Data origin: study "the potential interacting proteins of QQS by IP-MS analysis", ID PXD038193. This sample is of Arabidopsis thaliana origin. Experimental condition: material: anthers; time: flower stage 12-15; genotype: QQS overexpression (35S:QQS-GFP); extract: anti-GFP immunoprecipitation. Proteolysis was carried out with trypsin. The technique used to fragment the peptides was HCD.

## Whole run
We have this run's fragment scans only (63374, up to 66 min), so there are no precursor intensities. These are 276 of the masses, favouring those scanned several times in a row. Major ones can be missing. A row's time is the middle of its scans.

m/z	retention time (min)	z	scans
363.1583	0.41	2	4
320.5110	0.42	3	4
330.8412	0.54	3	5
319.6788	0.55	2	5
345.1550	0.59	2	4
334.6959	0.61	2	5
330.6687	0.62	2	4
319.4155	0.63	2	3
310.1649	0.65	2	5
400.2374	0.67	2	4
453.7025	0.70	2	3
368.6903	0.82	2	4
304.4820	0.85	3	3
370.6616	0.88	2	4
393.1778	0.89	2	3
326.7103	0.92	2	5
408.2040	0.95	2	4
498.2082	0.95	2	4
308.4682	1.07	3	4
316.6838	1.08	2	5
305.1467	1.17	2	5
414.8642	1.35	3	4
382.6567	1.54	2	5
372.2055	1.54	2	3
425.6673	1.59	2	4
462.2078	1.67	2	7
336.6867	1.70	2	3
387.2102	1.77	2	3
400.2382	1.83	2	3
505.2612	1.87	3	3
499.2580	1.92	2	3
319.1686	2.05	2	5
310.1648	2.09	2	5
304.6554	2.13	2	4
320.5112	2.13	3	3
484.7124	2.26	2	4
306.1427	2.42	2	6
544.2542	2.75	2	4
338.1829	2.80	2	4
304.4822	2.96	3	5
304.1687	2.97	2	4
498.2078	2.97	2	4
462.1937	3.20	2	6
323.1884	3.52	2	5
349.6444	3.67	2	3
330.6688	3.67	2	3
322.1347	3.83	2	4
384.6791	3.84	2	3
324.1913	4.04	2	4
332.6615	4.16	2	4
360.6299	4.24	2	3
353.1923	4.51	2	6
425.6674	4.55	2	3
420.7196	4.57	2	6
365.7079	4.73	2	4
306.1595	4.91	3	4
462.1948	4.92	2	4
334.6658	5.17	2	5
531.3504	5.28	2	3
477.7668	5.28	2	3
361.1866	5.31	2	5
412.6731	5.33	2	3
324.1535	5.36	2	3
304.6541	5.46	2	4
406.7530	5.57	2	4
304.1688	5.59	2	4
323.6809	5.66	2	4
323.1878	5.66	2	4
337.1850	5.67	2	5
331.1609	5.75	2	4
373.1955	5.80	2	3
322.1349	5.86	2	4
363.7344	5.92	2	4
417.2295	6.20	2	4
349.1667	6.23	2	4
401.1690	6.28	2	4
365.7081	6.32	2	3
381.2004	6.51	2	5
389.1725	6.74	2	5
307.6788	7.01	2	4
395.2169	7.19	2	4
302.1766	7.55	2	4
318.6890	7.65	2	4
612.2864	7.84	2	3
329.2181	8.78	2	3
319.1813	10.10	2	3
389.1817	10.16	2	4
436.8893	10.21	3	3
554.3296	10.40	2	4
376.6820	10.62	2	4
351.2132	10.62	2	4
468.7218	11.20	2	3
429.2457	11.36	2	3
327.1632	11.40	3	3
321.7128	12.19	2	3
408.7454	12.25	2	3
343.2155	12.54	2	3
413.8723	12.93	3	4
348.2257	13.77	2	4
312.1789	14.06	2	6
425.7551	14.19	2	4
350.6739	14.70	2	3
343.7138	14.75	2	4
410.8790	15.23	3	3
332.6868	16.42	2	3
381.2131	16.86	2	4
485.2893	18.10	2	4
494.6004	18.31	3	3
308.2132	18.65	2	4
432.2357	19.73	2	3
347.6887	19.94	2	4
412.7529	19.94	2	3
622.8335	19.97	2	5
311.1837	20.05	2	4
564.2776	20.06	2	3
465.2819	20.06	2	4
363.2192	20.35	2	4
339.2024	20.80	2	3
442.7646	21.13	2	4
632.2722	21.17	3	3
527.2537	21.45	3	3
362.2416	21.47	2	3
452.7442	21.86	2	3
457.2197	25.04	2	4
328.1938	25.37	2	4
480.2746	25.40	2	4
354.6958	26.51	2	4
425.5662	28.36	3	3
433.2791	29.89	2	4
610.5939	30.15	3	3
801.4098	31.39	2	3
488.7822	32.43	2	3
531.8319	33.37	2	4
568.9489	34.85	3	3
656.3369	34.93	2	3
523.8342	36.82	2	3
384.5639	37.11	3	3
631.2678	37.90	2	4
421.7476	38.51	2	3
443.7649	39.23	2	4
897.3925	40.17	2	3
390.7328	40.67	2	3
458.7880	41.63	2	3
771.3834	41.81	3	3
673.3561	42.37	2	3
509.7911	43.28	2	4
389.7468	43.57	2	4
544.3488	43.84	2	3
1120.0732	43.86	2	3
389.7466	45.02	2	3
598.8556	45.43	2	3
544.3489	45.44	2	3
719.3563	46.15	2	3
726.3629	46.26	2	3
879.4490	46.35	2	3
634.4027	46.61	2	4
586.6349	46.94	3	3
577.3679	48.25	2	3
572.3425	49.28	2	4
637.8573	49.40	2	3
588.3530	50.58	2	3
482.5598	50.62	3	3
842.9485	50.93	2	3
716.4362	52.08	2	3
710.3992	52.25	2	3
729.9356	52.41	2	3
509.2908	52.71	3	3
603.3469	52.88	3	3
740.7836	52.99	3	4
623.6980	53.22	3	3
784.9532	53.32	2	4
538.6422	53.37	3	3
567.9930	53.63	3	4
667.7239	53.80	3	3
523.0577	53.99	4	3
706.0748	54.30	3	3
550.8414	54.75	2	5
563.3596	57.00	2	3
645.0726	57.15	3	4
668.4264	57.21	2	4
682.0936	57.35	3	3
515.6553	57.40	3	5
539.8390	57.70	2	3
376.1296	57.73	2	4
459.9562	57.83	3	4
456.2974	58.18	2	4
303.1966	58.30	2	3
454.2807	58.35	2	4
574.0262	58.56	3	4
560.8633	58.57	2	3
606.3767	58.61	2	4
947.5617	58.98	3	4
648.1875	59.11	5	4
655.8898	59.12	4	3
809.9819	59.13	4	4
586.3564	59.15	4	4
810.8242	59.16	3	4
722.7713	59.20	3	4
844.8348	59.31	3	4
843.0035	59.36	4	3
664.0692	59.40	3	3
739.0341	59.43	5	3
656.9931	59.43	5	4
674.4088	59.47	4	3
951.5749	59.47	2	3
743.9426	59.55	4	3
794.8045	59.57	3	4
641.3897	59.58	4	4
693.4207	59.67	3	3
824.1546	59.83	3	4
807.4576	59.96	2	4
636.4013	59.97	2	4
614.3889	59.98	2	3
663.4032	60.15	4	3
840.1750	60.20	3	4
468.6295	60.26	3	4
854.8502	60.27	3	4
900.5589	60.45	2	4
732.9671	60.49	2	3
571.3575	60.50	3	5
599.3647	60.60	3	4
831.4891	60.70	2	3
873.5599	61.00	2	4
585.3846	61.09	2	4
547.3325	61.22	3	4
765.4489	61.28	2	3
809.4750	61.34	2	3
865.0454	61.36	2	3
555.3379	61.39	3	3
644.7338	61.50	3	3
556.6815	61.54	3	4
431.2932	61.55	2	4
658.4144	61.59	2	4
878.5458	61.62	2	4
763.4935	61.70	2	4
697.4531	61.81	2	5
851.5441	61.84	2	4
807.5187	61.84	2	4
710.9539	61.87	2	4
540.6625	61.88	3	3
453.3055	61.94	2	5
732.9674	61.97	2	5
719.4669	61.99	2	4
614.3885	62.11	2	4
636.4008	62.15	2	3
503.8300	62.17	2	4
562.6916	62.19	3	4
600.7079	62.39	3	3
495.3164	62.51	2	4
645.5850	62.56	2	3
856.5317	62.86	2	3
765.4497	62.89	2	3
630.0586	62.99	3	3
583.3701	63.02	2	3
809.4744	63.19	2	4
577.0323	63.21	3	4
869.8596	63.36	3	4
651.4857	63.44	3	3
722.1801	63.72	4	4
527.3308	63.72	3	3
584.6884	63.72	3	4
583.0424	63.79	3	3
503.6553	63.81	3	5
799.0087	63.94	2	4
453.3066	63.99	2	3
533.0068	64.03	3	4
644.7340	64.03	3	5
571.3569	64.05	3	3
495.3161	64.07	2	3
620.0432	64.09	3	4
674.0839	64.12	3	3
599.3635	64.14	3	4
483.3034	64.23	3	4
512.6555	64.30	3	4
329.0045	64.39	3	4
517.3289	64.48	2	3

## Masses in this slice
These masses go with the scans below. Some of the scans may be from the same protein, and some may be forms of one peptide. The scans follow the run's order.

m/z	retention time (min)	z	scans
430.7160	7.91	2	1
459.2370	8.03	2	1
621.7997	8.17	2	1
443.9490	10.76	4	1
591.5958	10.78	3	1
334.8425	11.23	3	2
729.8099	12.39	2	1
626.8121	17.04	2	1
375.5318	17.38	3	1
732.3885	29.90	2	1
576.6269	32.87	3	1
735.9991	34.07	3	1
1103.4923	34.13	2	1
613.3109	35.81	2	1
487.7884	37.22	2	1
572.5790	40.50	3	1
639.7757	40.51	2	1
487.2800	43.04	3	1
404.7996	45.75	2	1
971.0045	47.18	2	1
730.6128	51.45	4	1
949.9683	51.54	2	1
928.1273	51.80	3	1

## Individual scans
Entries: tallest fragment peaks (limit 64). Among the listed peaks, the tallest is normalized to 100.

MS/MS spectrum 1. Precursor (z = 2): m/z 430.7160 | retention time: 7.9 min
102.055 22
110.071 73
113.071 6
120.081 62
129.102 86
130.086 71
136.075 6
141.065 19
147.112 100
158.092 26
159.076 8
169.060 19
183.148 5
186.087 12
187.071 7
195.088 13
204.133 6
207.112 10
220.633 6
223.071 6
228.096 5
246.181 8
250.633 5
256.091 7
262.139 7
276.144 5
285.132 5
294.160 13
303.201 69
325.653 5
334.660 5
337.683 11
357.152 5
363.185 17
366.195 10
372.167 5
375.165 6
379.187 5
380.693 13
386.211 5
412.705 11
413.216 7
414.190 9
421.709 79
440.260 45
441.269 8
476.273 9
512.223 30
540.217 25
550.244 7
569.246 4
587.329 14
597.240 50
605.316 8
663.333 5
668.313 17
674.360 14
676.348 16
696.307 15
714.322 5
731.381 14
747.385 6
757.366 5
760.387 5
Proposed peptides: {"EGSFHGVK": "near certain"}
Identified fragments: a1 (102.06), immonium H (110.07), immonium F (120.08), y1-H2O (129.10), y1-NH3 (130.09), y1 (147.11), a2 (159.08), b2-H2O (169.06), b2 (187.07), internal-HG (195.09), y4^2 (220.63), y2 (246.18), b3-H2O (256.09), internal-FH (285.13), y3 (303.20), y6^2 (337.68), y7^2 (366.20), internal-SFH (372.17), prec-H2O^2 (421.71), y4 (440.26), b5-H2O (540.22), y5 (587.33), b6-H2O (597.24), y6 (674.36), b7-H2O (696.31), b7 (714.32), y7 (731.38)

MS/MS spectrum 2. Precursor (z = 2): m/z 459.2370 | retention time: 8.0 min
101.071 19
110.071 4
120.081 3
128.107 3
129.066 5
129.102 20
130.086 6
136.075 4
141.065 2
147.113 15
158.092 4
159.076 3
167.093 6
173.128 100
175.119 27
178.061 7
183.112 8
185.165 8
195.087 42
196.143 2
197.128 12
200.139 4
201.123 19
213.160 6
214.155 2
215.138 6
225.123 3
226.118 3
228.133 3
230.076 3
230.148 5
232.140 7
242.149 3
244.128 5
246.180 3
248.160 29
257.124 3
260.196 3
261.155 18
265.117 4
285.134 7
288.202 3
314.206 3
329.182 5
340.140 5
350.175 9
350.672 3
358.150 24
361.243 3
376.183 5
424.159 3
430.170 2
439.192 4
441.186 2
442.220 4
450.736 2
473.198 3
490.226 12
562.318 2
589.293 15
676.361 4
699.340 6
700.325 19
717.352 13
Proposed peptides: {"SLQVNDNK": "near certain"}
Identified fragments: immonium Q (101.07), y1-H2O (129.10), y1-NH3 (130.09), y1 (147.11), a2 (173.13), b2-H2O (183.11), internal-QV-CO (200.14), b2 (201.12), internal-LQ-CO (214.16), internal-QV (228.13), internal-ND (230.08), internal-LQ (242.15), y2-NH3 (244.13), y2 (261.16), b3 (329.18), y6-H2O^2 (350.18), y3 (376.18), y4-NH3 (473.20), y4 (490.23), y5 (589.29), y6-H2O (699.34), y6-NH3 (700.33), y6 (717.35)

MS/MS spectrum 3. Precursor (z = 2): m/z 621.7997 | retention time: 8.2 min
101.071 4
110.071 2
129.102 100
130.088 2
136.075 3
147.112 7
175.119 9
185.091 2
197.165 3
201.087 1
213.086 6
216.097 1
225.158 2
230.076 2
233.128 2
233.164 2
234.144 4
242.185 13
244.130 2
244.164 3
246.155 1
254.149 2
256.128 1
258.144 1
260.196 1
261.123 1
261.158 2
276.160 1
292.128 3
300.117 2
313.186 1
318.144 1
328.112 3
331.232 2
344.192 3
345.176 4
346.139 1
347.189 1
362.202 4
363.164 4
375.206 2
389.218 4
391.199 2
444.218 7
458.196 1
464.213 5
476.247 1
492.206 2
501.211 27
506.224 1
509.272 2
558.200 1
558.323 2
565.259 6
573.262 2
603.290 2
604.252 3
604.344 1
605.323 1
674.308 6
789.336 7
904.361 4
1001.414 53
Proposed peptides: {"LKPDDTEGPDR": "near certain"}
Identified fragments: y1 (175.12), b2-NH3 (225.16), b2 (242.19), internal-PDD (328.11), y4 (444.22), y9-H2O^2 (492.21), y9^2 (501.21), internal-PDDTE (558.20), y10^2 (565.26), y5 (573.26), y6 (674.31), y7 (789.34), y8 (904.36), y9 (1001.41)

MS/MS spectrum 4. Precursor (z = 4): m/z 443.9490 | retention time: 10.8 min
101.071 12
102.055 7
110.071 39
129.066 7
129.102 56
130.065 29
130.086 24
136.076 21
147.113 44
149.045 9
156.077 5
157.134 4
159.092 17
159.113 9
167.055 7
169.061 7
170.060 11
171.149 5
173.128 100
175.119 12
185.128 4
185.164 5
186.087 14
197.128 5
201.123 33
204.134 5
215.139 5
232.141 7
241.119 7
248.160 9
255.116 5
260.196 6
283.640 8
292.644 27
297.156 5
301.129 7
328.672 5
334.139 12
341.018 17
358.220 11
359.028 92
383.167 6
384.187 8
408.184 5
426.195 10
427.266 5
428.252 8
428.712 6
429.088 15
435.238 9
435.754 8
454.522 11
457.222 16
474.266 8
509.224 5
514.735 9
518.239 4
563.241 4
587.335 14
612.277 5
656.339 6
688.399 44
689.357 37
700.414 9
Proposed peptides: {"EGKEWDDGAEHDGVTK": "very likely"}
Identified fragments: a1 (102.06), immonium H (110.07), y1-H2O (129.10), y1-NH3 (130.09), y1 (147.11), immonium W (159.09), b2-H2O (169.06), y2 (248.16), b3-H2O (297.16), y6^2 (328.67), y7-H2O^2 (384.19), b4-H2O (426.20), y8^2 (428.71), y9^2 (457.22), y10^2 (514.74), y11-H2O^2 (563.24), b5-H2O (612.28), y6 (656.34)

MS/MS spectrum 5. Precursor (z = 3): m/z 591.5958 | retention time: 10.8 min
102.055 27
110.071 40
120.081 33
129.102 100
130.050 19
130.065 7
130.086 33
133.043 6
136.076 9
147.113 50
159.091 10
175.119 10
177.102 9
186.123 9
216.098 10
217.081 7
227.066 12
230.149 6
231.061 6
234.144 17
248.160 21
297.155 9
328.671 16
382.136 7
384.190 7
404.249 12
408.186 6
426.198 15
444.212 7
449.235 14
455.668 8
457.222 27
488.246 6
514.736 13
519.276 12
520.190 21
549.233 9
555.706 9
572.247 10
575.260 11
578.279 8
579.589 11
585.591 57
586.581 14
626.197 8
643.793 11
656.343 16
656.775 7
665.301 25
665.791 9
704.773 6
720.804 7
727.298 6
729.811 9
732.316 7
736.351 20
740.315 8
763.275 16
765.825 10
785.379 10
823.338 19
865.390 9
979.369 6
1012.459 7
Same neutral mass as scan 4, at another charge and at about the same time. Recurring here: scan 4's y1, y2, y6, y6^2, y9^2 and y10^2.
Proposed peptides: {"EGKEWDDGAEHDGVTK": "near certain"}
Identified fragments: a1 (102.06), immonium H (110.07), y1-H2O (129.10), y1-NH3 (130.09), y1 (147.11), immonium W (159.09), internal-GK (186.12), y2-H2O (230.15), internal-DD (231.06), y2 (248.16), b3-H2O (297.16), y6^2 (328.67), internal-EHD (382.14), y7-H2O^2 (384.19), y4 (404.25), b4-H2O (426.20), b4 (444.21), y9^2 (457.22), y10^2 (514.74), y5 (519.28), y11^2 (572.25), prec-H2O^3 (585.59), y6 (656.34), y12-NH3^2 (656.78), b13-H2O^2 (704.77), y13-H2O^2 (720.80), b6-H2O (727.30), y13^2 (729.81), y7 (785.38)

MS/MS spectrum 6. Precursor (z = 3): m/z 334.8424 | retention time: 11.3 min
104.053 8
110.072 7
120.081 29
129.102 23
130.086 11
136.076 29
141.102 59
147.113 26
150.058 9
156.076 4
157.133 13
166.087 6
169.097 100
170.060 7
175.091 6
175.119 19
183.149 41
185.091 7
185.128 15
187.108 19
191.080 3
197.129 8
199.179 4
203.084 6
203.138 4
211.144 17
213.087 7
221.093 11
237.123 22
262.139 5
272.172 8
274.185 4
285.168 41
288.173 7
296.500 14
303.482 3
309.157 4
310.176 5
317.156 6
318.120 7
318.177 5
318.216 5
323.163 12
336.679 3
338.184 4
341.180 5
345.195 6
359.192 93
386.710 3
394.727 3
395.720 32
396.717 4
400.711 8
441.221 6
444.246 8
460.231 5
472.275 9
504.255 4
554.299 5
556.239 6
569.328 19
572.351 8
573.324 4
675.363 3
Proposed peptides: {"DPTNFRPR": "very likely"}
Identified fragments: immonium F (120.08), y1 (175.12), a2 (185.09), b2 (213.09), y2 (272.17), y4^2 (288.17), y7^3 (296.50), y5-NH3^2 (336.68), y5^2 (345.20), y6-H2O^2 (386.71), y6^2 (395.72), y7^2 (444.25)

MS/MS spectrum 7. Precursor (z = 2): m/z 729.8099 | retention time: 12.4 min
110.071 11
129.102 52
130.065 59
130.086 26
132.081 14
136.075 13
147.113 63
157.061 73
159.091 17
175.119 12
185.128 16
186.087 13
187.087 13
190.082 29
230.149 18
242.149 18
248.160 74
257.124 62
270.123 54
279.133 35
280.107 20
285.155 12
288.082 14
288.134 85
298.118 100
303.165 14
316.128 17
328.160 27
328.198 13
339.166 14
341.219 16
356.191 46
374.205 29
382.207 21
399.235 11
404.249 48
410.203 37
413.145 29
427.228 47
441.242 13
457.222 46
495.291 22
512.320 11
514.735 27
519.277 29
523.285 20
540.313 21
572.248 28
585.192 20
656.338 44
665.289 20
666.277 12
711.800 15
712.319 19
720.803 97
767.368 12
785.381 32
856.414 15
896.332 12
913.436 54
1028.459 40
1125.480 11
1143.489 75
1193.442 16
Against scan 5, this peptide measures about 314.16 Da lighter. Shared peaks include scan 5's y2, y4, y5, y6, y7, y9^2, y10^2 and y11^2.
Proposed peptides: {"EWDDGAEHDGVTK": "near certain"}
Identified fragments: immonium H (110.07), y1-H2O (129.10), y1-NH3 (130.09), y1 (147.11), immonium W (159.09), y2-H2O (230.15), y2 (248.16), internal-DDG (288.08), a2 (288.13), b2-H2O (298.12), b2 (316.13), y4 (404.25), b3-H2O (413.15), y9^2 (457.22), y10^2 (514.74), y5 (519.28), y11^2 (572.25), b5-H2O (585.19), y6 (656.34), y12^2 (665.29), prec-H2O^2 (720.80), y7-H2O (767.37), y7 (785.38), y8 (856.41), y9 (913.44), y10 (1028.46), y11-H2O (1125.48), y11 (1143.49), b11-H2O (1193.44)

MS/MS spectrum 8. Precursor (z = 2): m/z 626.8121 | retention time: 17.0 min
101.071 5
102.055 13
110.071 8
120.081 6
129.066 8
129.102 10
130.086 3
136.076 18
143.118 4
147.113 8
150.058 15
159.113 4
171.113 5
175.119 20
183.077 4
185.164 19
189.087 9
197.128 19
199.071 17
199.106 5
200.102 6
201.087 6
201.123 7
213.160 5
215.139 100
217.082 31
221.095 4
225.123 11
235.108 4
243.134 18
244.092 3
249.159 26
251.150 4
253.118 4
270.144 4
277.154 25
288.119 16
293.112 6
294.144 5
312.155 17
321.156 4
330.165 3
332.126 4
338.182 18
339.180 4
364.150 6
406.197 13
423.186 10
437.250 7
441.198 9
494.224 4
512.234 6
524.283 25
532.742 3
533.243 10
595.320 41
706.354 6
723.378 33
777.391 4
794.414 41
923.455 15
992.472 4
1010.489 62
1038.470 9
Proposed peptides: {"EISEAQASVYR": "near certain"}
Identified fragments: immonium Q (101.07), a1 (102.06), immonium Y (136.08), y1 (175.12), internal-EA-H2O (183.08), internal-SE-CO (189.09), internal-SE-H2O (199.07), internal-AQ (200.10), internal-EA (201.09), internal-IS (201.12), a2 (215.14), internal-SE (217.08), b2-H2O (225.12), b2 (243.13), internal-SEA (288.12), b3-H2O (312.16), y2-NH3 (321.16), b3 (330.17), y2 (338.18), y3 (437.25), b4-H2O (441.20), b5-H2O (512.23), y4 (524.28), y5 (595.32), y6-NH3 (706.35), y6 (723.38), y7-NH3 (777.39), y7 (794.41), y8 (923.46), y9-H2O (992.47), y9 (1010.49)

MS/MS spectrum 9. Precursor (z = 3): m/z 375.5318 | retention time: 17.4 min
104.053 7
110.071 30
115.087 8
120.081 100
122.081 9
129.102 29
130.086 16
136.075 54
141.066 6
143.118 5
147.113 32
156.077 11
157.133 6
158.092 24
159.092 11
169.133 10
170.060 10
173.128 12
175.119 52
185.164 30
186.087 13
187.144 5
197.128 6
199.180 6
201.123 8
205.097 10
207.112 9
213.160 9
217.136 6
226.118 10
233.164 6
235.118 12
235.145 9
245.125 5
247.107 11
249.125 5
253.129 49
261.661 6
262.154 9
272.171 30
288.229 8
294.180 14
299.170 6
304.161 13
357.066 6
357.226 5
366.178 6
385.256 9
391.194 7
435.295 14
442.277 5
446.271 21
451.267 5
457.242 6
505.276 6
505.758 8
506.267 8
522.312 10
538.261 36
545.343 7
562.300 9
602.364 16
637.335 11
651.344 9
Proposed peptides: {"PQYVDHIPR": "near certain"}
Identified fragments: immonium H (110.07), immonium Y (136.08), y1-NH3 (158.09), y1 (175.12), b2 (226.12), y4^2 (261.66), y2 (272.17), internal-DHI (366.18), y3 (385.26), internal-QYV (391.19), y8-NH3^2 (505.76), y4 (522.31), y5 (637.34)

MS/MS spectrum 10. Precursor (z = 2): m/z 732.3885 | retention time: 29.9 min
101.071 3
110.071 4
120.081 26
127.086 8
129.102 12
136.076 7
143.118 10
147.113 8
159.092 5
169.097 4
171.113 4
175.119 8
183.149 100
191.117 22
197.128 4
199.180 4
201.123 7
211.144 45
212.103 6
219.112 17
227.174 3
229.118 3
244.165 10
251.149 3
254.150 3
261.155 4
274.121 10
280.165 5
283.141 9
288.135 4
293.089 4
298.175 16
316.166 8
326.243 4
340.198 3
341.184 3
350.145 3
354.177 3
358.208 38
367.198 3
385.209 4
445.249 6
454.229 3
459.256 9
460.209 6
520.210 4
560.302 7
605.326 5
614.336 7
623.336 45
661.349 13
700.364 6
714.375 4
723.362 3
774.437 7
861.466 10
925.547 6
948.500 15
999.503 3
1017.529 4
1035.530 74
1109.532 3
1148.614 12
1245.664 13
Proposed peptides: {"FAPISSSLTTTPNK": "near certain"}
Identified fragments: immonium F (120.08), y1-H2O (129.10), y1 (147.11), internal-AP (169.10), internal-PI-CO (183.15), a2 (191.12), internal-IS (201.12), internal-PI (211.14), internal-PN (212.10), b2 (219.11), y2 (261.16), internal-PIS-H2O (280.17), internal-PIS (298.18), b3 (316.17), y3-H2O (340.20), y3-NH3 (341.18), y3 (358.21), internal-PISS (385.21), y4 (459.26), y5 (560.30), y12-H2O^2 (614.34), y12^2 (623.34), y6 (661.35), y7 (774.44), y8 (861.47), y9 (948.50), y10-H2O (1017.53), y10 (1035.53), y11 (1148.61), y12 (1245.66)

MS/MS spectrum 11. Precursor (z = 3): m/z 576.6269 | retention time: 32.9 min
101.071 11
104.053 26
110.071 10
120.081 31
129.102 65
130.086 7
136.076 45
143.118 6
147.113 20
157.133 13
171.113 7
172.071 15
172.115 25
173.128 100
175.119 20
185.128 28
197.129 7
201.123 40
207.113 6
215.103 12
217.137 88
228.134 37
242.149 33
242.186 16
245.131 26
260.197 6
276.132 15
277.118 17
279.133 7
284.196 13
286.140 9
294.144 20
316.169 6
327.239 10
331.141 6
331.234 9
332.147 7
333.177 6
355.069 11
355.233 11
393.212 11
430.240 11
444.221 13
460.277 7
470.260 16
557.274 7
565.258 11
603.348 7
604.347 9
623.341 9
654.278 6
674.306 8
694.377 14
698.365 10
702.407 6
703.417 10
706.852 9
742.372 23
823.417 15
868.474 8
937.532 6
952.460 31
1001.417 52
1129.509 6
Against scan 3, this peptide measures about 485.27 Da heavier. Shared peaks include scan 3's y1, y4, y6, y9 and y10^2.
Proposed peptides: {"MLAGLLKPDDTEGPDR": "very likely"}
Identified fragments: immonium M (104.05), y1 (175.12), a2 (217.14), internal-LAG (242.15), b2 (245.13), internal-GLL (284.20), b3 (316.17), internal-LAGL (355.23), y4 (444.22), y10^2 (565.26), y6 (674.31), y13^2 (706.85), y14^2 (742.37), y9 (1001.42), y10 (1129.51)
Likely co-fragmented peptide: SLEEAYEALK (2+, m/z 576.79): y1 (147.11), b2 (201.12), y2 (260.20), y3 (331.23), y4 (460.28), y5 (623.34), y6 (694.38), y7 (823.42), y8 (952.46)

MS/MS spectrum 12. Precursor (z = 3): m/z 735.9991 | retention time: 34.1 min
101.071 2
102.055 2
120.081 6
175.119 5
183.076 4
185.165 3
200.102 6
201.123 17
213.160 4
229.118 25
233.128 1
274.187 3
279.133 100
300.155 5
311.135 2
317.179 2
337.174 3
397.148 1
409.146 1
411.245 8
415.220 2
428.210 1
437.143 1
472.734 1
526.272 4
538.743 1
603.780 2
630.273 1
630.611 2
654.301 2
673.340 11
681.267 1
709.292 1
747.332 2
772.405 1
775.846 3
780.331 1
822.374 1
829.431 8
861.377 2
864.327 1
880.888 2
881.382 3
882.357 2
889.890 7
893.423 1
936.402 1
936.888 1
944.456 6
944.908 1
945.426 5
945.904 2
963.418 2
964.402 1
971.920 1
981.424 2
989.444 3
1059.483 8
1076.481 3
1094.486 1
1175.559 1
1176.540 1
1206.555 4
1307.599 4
Proposed peptides: {"VEAQGGNGGETFDDGVFDHVR": "near certain"}
Identified fragments: immonium Q (101.07), immonium E (102.06), immonium F (120.08), y1 (175.12), internal-AQ (200.10), a2 (201.12), b2 (229.12), y2 (274.19), b3 (300.16), y5^2 (337.17), y3 (411.25), y7^2 (415.22), b4 (428.21), y8^2 (472.73), y4 (526.27), y10^2 (603.78), y11^2 (654.30), y5 (673.34), y13^2 (747.33), y6 (772.41), y14^2 (775.85), y7 (829.43), y16^2 (861.38), y17-H2O^2 (880.89), y17-H2O^2 isotope (881.38), b10-NH3 (882.36), y17^2 (889.89), y8 (944.46), y18-H2O^2 (944.91), y19^2 (989.44), y9 (1059.48), y10 (1206.56), y11 (1307.60)

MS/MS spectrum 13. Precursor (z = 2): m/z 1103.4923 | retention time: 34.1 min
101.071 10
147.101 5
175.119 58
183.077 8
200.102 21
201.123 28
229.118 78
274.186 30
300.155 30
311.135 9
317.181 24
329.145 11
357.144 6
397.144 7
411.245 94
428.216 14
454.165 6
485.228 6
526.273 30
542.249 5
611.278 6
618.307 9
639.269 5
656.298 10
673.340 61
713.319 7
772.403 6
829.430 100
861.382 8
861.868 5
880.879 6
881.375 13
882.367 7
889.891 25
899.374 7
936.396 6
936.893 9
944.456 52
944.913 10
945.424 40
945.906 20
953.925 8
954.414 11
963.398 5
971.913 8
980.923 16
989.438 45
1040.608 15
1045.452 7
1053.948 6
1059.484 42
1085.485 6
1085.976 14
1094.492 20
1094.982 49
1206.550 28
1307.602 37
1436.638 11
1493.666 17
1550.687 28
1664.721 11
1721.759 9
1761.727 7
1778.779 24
Same neutral mass as scan 12, at another charge and at about the same time. Shared peaks include scan 12's y7, y8, y9, y10, y11, y16^2, y17^2 and y19^2.
Proposed peptides: {"VEAQGGNGGETFDDGVFDHVR": "near certain"}
Identified fragments: immonium Q (101.07), y1 (175.12), internal-AQ (200.10), a2 (201.12), b2 (229.12), y2 (274.19), b3 (300.16), internal-EAQ-H2O (311.14), internal-EAQ (329.15), y3 (411.25), b4 (428.22), b5 (485.23), y4 (526.27), b6 (542.25), b7-NH3 (639.27), b7 (656.30), y5 (673.34), b8 (713.32), y6 (772.40), y7 (829.43), y16^2 (861.38), y17-H2O^2 (880.88), b10-H2O (881.38), b10-NH3 (882.37), y17^2 (889.89), b10 (899.37), y8 (944.46), y18-H2O^2 (944.91), y18^2 (953.93), y19-NH3^2 (980.92), y19^2 (989.44), y20-NH3^2 (1045.45), y20^2 (1053.95), y9 (1059.48), prec-H2O^2 (1094.49), prec-NH3^2 (1094.98), y10 (1206.55), y11 (1307.60), y12 (1436.64), y13 (1493.67), y14 (1550.69), y15 (1664.72), y16 (1721.76), y17-NH3 (1761.73), y17 (1778.78)

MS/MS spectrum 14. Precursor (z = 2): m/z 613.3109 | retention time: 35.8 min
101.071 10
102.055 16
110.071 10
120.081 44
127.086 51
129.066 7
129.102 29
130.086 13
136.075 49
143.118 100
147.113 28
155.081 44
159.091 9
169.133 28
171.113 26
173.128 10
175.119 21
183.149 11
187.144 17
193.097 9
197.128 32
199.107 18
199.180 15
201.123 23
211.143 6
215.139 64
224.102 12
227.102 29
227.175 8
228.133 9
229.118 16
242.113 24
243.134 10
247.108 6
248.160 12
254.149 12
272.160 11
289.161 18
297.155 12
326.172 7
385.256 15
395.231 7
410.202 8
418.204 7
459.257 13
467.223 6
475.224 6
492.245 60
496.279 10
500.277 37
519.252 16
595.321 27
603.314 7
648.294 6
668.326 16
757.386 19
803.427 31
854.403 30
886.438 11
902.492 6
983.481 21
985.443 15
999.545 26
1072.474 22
Proposed peptides: {"EIPEFNVSYK": "near certain"}
Identified fragments: a1 (102.06), immonium F (120.08), y1-H2O (129.10), y1-NH3 (130.09), immonium Y (136.08), y1 (147.11), a2 (215.14), b2 (243.13), y8^2 (492.25), y4 (496.28), y6 (757.39), y7 (886.44), y8 (983.48)

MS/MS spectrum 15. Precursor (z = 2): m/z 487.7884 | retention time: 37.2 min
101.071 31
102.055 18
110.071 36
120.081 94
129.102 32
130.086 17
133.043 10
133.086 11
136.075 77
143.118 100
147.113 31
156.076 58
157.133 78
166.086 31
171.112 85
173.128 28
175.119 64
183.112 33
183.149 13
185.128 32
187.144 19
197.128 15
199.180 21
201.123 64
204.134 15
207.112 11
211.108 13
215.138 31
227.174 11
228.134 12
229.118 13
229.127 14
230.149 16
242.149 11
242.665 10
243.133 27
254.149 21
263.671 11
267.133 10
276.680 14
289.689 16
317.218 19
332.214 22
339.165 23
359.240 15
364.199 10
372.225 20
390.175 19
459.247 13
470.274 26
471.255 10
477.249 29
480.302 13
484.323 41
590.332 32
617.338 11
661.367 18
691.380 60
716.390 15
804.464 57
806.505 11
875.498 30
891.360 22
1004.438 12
Proposed peptides: {"VALTLC(cam)LGK": "very likely", "VAITLC(cam)LGK": "long shot"}
Leucine and isoleucine cannot be told apart here.
Identified fragments (best match): y1-H2O (129.10), y1-NH3 (130.09), immonium C(cam) (133.04), a2 (143.12), y1 (147.11), b2 (171.11), y2 (204.13), y3 (317.22), y4 (477.25), y5 (590.33), y6 (691.38), y7 (804.46), y8 (875.50)

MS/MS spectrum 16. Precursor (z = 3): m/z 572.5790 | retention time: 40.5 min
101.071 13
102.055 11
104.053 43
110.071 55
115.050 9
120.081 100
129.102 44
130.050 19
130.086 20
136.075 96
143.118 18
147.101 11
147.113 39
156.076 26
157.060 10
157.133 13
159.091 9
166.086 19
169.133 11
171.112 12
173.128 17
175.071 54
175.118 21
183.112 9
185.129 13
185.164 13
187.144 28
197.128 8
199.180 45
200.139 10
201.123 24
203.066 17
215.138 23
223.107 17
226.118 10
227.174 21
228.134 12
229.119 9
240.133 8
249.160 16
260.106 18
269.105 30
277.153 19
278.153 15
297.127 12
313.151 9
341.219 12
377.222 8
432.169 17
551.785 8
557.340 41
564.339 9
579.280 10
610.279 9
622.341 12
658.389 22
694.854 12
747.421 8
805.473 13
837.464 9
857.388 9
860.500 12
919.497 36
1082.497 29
Proposed peptides: {"DSYMHPQFMSDVMK": "very likely"}
Identified fragments: immonium Q (101.07), immonium M (104.05), immonium H (110.07), immonium F (120.08), y1-H2O (129.10), y1-NH3 (130.09), immonium Y (136.08), y1 (147.11), a2 (175.07), b2 (203.07), y2 (278.15), y3 (377.22), internal-YMH (432.17), y5 (579.28), y10^2 (610.28), y7 (857.39), y9 (1082.50)

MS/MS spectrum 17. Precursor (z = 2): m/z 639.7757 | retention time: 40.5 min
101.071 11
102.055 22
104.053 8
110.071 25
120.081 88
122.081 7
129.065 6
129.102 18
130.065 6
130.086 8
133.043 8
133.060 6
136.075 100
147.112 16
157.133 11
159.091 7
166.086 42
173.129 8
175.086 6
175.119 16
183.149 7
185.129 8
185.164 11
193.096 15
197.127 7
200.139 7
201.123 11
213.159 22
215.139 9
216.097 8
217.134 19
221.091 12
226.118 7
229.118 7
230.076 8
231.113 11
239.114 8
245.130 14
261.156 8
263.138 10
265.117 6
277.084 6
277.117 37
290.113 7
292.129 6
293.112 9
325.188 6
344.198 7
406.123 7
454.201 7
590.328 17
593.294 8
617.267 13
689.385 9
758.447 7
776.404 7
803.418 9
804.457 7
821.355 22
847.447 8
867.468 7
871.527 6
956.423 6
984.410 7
Proposed peptides: {"HTSQYFGYEF": "near certain"}
Identified fragments: immonium Q (101.07), immonium E (102.06), immonium H (110.07), immonium F (120.08), immonium Y (136.08), y1 (166.09), internal-GY-CO (193.10), internal-SQ (216.10), internal-GY (221.09), b2 (239.11), internal-YE-CO (265.12), y2-H2O (277.12), internal-QY (292.13), internal-YE (293.11), b4 (454.20), b5 (617.27), b7 (821.36), a8 (956.42), b8 (984.41)

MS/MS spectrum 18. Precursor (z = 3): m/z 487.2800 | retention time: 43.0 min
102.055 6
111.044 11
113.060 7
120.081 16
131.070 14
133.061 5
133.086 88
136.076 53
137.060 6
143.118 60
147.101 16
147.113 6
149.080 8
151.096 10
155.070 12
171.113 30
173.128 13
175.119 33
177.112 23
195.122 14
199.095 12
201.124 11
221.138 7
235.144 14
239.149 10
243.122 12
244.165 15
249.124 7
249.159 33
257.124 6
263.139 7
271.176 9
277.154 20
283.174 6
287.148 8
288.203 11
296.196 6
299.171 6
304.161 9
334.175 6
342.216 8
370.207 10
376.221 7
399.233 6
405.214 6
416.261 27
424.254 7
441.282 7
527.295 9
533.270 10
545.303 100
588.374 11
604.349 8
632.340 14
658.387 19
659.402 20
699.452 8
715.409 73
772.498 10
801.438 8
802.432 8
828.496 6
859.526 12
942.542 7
Proposed peptides: {"IYVAAGGLGIEQIR": "near certain"}
Identified fragments: immonium E (102.06), immonium Y (136.08), internal-VA-CO (143.12), internal-VA (171.11), y1 (175.12), internal-YV-CO (235.14), a2 (249.16), internal-AAGG (257.12), internal-YV (263.14), y2-NH3 (271.18), b2 (277.15), y2 (288.20), internal-VAAG (299.17), internal-YVA (334.18), b3 (376.22), y3-NH3 (399.23), internal-YVAA (405.21), y3 (416.26), y4-H2O (527.30), y4 (545.30), a7 (604.35), b7 (632.34), y5 (658.39), y6 (715.41), y7 (828.50), y9 (942.54)

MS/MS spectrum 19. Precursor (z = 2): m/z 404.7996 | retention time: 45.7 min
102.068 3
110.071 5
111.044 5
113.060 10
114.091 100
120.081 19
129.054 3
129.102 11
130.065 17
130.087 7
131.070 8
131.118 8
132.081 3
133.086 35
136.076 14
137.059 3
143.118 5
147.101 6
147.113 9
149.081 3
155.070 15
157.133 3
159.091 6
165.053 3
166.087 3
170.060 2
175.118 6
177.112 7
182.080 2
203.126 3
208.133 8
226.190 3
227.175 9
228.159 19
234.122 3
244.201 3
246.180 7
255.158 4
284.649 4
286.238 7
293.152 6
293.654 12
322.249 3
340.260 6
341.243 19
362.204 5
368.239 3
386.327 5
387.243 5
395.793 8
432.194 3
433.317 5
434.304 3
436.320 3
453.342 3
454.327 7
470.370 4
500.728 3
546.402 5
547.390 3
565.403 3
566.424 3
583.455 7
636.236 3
Proposed peptides: unassigned

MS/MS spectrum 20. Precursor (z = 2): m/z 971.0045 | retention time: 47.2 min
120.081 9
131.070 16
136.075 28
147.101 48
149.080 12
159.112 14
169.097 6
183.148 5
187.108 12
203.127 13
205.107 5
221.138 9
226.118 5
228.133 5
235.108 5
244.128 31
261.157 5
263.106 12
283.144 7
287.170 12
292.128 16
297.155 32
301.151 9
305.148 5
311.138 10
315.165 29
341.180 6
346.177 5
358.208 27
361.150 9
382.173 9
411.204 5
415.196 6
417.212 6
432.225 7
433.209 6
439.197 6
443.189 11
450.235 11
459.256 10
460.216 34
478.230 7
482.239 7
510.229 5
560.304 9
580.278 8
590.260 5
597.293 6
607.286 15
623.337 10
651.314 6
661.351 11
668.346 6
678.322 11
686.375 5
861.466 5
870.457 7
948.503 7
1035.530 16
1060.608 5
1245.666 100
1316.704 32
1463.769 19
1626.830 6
Against scan 10, the neutral mass is about 477.23 Da heavier. The peaks in common include that scan's y4, y5, y6, y8, y9, y10, y12 and y12^2.
Proposed peptides: {"SVGAYFAPISSSLTTTPNK": "near certain"}
Identified fragments: immonium F (120.08), immonium Y (136.08), a2 (159.11), b2-H2O (169.10), b2 (187.11), b3-H2O (226.12), internal-VGA (228.13), internal-AY (235.11), b3 (244.13), y2 (261.16), internal-YF-CO (283.14), a4 (287.17), internal-GAY (292.13), b4-H2O (297.16), internal-YF (311.14), b4 (315.17), y3-NH3 (341.18), y3 (358.21), internal-AYF (382.17), internal-GAYF (439.20), a5 (450.24), y4 (459.26), b5-H2O (460.22), b5 (478.23), y5 (560.30), b6-H2O (607.29), y12^2 (623.34), y6 (661.35), b7-H2O (678.32), y8 (861.47), y9 (948.50), y10 (1035.53), y12 (1245.67), y13 (1316.70), y14 (1463.77), y15 (1626.83)

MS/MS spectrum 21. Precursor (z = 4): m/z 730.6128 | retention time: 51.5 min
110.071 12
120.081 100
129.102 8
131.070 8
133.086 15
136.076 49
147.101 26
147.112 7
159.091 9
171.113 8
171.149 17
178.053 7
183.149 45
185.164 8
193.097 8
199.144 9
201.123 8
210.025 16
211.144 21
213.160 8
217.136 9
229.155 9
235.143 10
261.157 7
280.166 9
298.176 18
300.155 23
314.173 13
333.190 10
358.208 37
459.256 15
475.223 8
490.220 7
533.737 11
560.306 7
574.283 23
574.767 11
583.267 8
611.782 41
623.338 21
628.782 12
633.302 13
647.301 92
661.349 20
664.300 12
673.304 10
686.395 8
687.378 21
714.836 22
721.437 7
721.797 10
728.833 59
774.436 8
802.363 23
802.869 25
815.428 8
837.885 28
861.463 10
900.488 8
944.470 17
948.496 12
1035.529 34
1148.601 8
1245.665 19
Against scan 20, the neutral mass is about 978.43 Da heavier. Shared peaks include scan 20's y4, y5, y6, y8, y9, y10, y12 and y12^2.
Proposed peptides: {"HGFADSHLNSVGAYFAPISSSLTTTPNK": "near certain"}
Identified fragments: immonium H (110.07), immonium F (120.08), y1-H2O (129.10), immonium Y (136.08), y1 (147.11), internal-PI-CO (183.15), internal-IS (201.12), internal-PI (211.14), y2 (261.16), internal-PIS-H2O (280.17), internal-PIS (298.18), internal-TTP (300.16), y3 (358.21), y4 (459.26), b9^2 (490.22), b10^2 (533.74), y5 (560.31), b11^2 (583.27), b12^2 (611.78), y12^2 (623.34), b13^2 (647.30), y6 (661.35), b14^2 (728.83), y7 (774.44), b15^2 (802.36), b15^2 isotope (802.87), b16^2 (837.89), y8 (861.46), y9 (948.50), y10 (1035.53), y11 (1148.60), y12 (1245.67)

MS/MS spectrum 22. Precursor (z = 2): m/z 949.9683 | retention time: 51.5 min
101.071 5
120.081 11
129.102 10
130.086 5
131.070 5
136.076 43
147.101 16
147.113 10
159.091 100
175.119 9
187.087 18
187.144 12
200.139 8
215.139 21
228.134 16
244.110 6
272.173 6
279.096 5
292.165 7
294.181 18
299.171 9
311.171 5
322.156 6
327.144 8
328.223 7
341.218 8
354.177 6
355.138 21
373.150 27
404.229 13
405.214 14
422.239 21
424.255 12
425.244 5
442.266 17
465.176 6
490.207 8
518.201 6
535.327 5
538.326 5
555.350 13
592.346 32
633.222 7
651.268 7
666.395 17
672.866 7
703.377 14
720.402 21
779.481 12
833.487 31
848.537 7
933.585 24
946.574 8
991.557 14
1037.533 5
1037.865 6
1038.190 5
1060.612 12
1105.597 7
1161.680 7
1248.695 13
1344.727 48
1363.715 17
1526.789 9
Proposed peptides: {"EGWYDSTNIIQGIQFK": "near certain"}
Identified fragments: immonium Q (101.07), immonium F (120.08), y1-H2O (129.10), y1-NH3 (130.09), immonium Y (136.08), y1 (147.11), immonium W (159.09), internal-NI-CO (200.14), internal-NI (228.13), internal-GW (244.11), internal-YD (279.10), y2 (294.18), internal-IQG (299.17), internal-NII (341.22), b3-H2O (355.14), b3 (373.15), y3-H2O (404.23), y3-NH3 (405.21), y3 (422.24), internal-TNII (442.27), internal-WYD (465.18), b4-H2O (518.20), y4 (535.33), y5 (592.35), b5-H2O (633.22), y6-NH3 (703.38), y6 (720.40), y7 (833.49), y8 (946.57), y9 (1060.61), y11 (1248.70), y12 (1363.72), y13 (1526.79)

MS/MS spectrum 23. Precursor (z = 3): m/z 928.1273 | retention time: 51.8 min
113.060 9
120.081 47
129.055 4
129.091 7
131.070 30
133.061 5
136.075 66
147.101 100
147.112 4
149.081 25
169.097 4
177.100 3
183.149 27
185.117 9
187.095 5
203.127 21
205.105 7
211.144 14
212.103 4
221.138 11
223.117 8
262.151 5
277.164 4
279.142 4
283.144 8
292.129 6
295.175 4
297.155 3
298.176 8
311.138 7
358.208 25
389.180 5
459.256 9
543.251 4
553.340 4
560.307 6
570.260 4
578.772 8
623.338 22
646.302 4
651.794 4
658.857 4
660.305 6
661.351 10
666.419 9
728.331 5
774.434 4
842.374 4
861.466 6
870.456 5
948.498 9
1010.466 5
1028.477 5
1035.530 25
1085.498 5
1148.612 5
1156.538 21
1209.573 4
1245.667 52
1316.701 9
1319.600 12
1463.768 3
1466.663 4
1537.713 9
Compared with scan 21, this peptide measures about 137.06 Da lighter. Recurring here: scan 21's y6, y7, y8, y9, y10, y11, y12 and y12^2. Moved by the same mass, divided by the ion's charge: that scan's b12^2 to 543.25 (b11^2 here), b13^2 to 578.77 (b12^2 here), b14^2 to 660.31 (b13^2 here).
Proposed peptides: {"GFADSHLNSVGAYFAPISSSLTTTPNK": "near certain"}
Identified fragments: immonium F (120.08), immonium Y (136.08), y1 (147.11), internal-AP (169.10), a2 (177.10), internal-PI-CO (183.15), internal-PI (211.14), internal-PN (212.10), internal-YF-CO (283.14), internal-GAY (292.13), internal-PIS (298.18), internal-YF (311.14), y3 (358.21), y4 (459.26), b11^2 (543.25), y5 (560.31), b12-NH3^2 (570.26), b12^2 (578.77), y12^2 (623.34), b13-NH3^2 (651.79), y13^2 (658.86), b13^2 (660.31), y6 (661.35), b7 (728.33), y7 (774.43), b8 (842.37), y8 (861.47), y9 (948.50), b10-H2O (1010.47), b10 (1028.48), y10 (1035.53), b11 (1085.50), y11 (1148.61), b12 (1156.54), y12 (1245.67), y13 (1316.70), b13 (1319.60), y14 (1463.77), b14 (1466.66), b15 (1537.71)

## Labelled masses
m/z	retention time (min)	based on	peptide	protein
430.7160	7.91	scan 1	EGSFHGVK	MBP1
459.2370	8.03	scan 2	SLQVNDNK	MBP1
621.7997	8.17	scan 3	LKPDDTEGPDR	ABCE2
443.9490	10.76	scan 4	EGKEWDDGAEHDGVTK	MBP1
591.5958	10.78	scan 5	EGKEWDDGAEHDGVTK	MBP1
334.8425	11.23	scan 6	DPTNFRPR	ABCE2 (or a close relative)
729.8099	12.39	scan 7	EWDDGAEHDGVTK	MBP1
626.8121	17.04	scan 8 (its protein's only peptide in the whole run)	EISEAQASVYR	hypothetical protein (A0A7G2EF54) (rests on one peptide)
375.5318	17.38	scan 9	PQYVDHIPR	ABCE2
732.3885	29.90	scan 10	FAPISSSLTTTPNK	MBP1
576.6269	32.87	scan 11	MLAGLLKPDDTEGPDR	ABCE2
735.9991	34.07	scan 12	VEAQGGNGGETFDDGVFDHVR	MBP1
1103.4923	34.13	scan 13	VEAQGGNGGETFDDGVFDHVR	MBP1
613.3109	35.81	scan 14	EIPEFNVSYK	ABCE2 (or a close relative)
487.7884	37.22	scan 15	VALTLC(cam)LGK	ABCE2 (or a close relative)
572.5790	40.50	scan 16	DSYMHPQFMSDVMK	ABCE2
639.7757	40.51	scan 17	HTSQYFGYEF	MBP1
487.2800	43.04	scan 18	IYVAAGGLGIEQIR	MBP1
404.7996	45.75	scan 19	unknown	-
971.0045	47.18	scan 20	SVGAYFAPISSSLTTTPNK	MBP1
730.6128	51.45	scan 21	HGFADSHLNSVGAYFAPISSSLTTTPNK	MBP1
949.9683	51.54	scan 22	EGWYDSTNIIQGIQFK	MBP1
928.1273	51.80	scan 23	GFADSHLNSVGAYFAPISSSLTTTPNK	MBP1

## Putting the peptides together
- Scans 1, 2, 4, 5, 7, 10, 12, 13, 17, 18, 20, 21, 22 and 23: 12 peptides of Myrosinase-binding protein 1 (MBP1, O65187). These scans cover residues 16-45, 56-63, 84-99, 103-112, 120-127 and 132-180 of its 462 residues.
- Scans 3, 6, 9, 11, 14, 15 and 16: 7 peptides of ABC transporter E family member 2 (ABCE2, Q8LPJ4). These scans cover residues 170-178, 393-418, 440-453, 476-484 and 575-582 of its 605 residues. 3 of the peptides could also come from a close relative.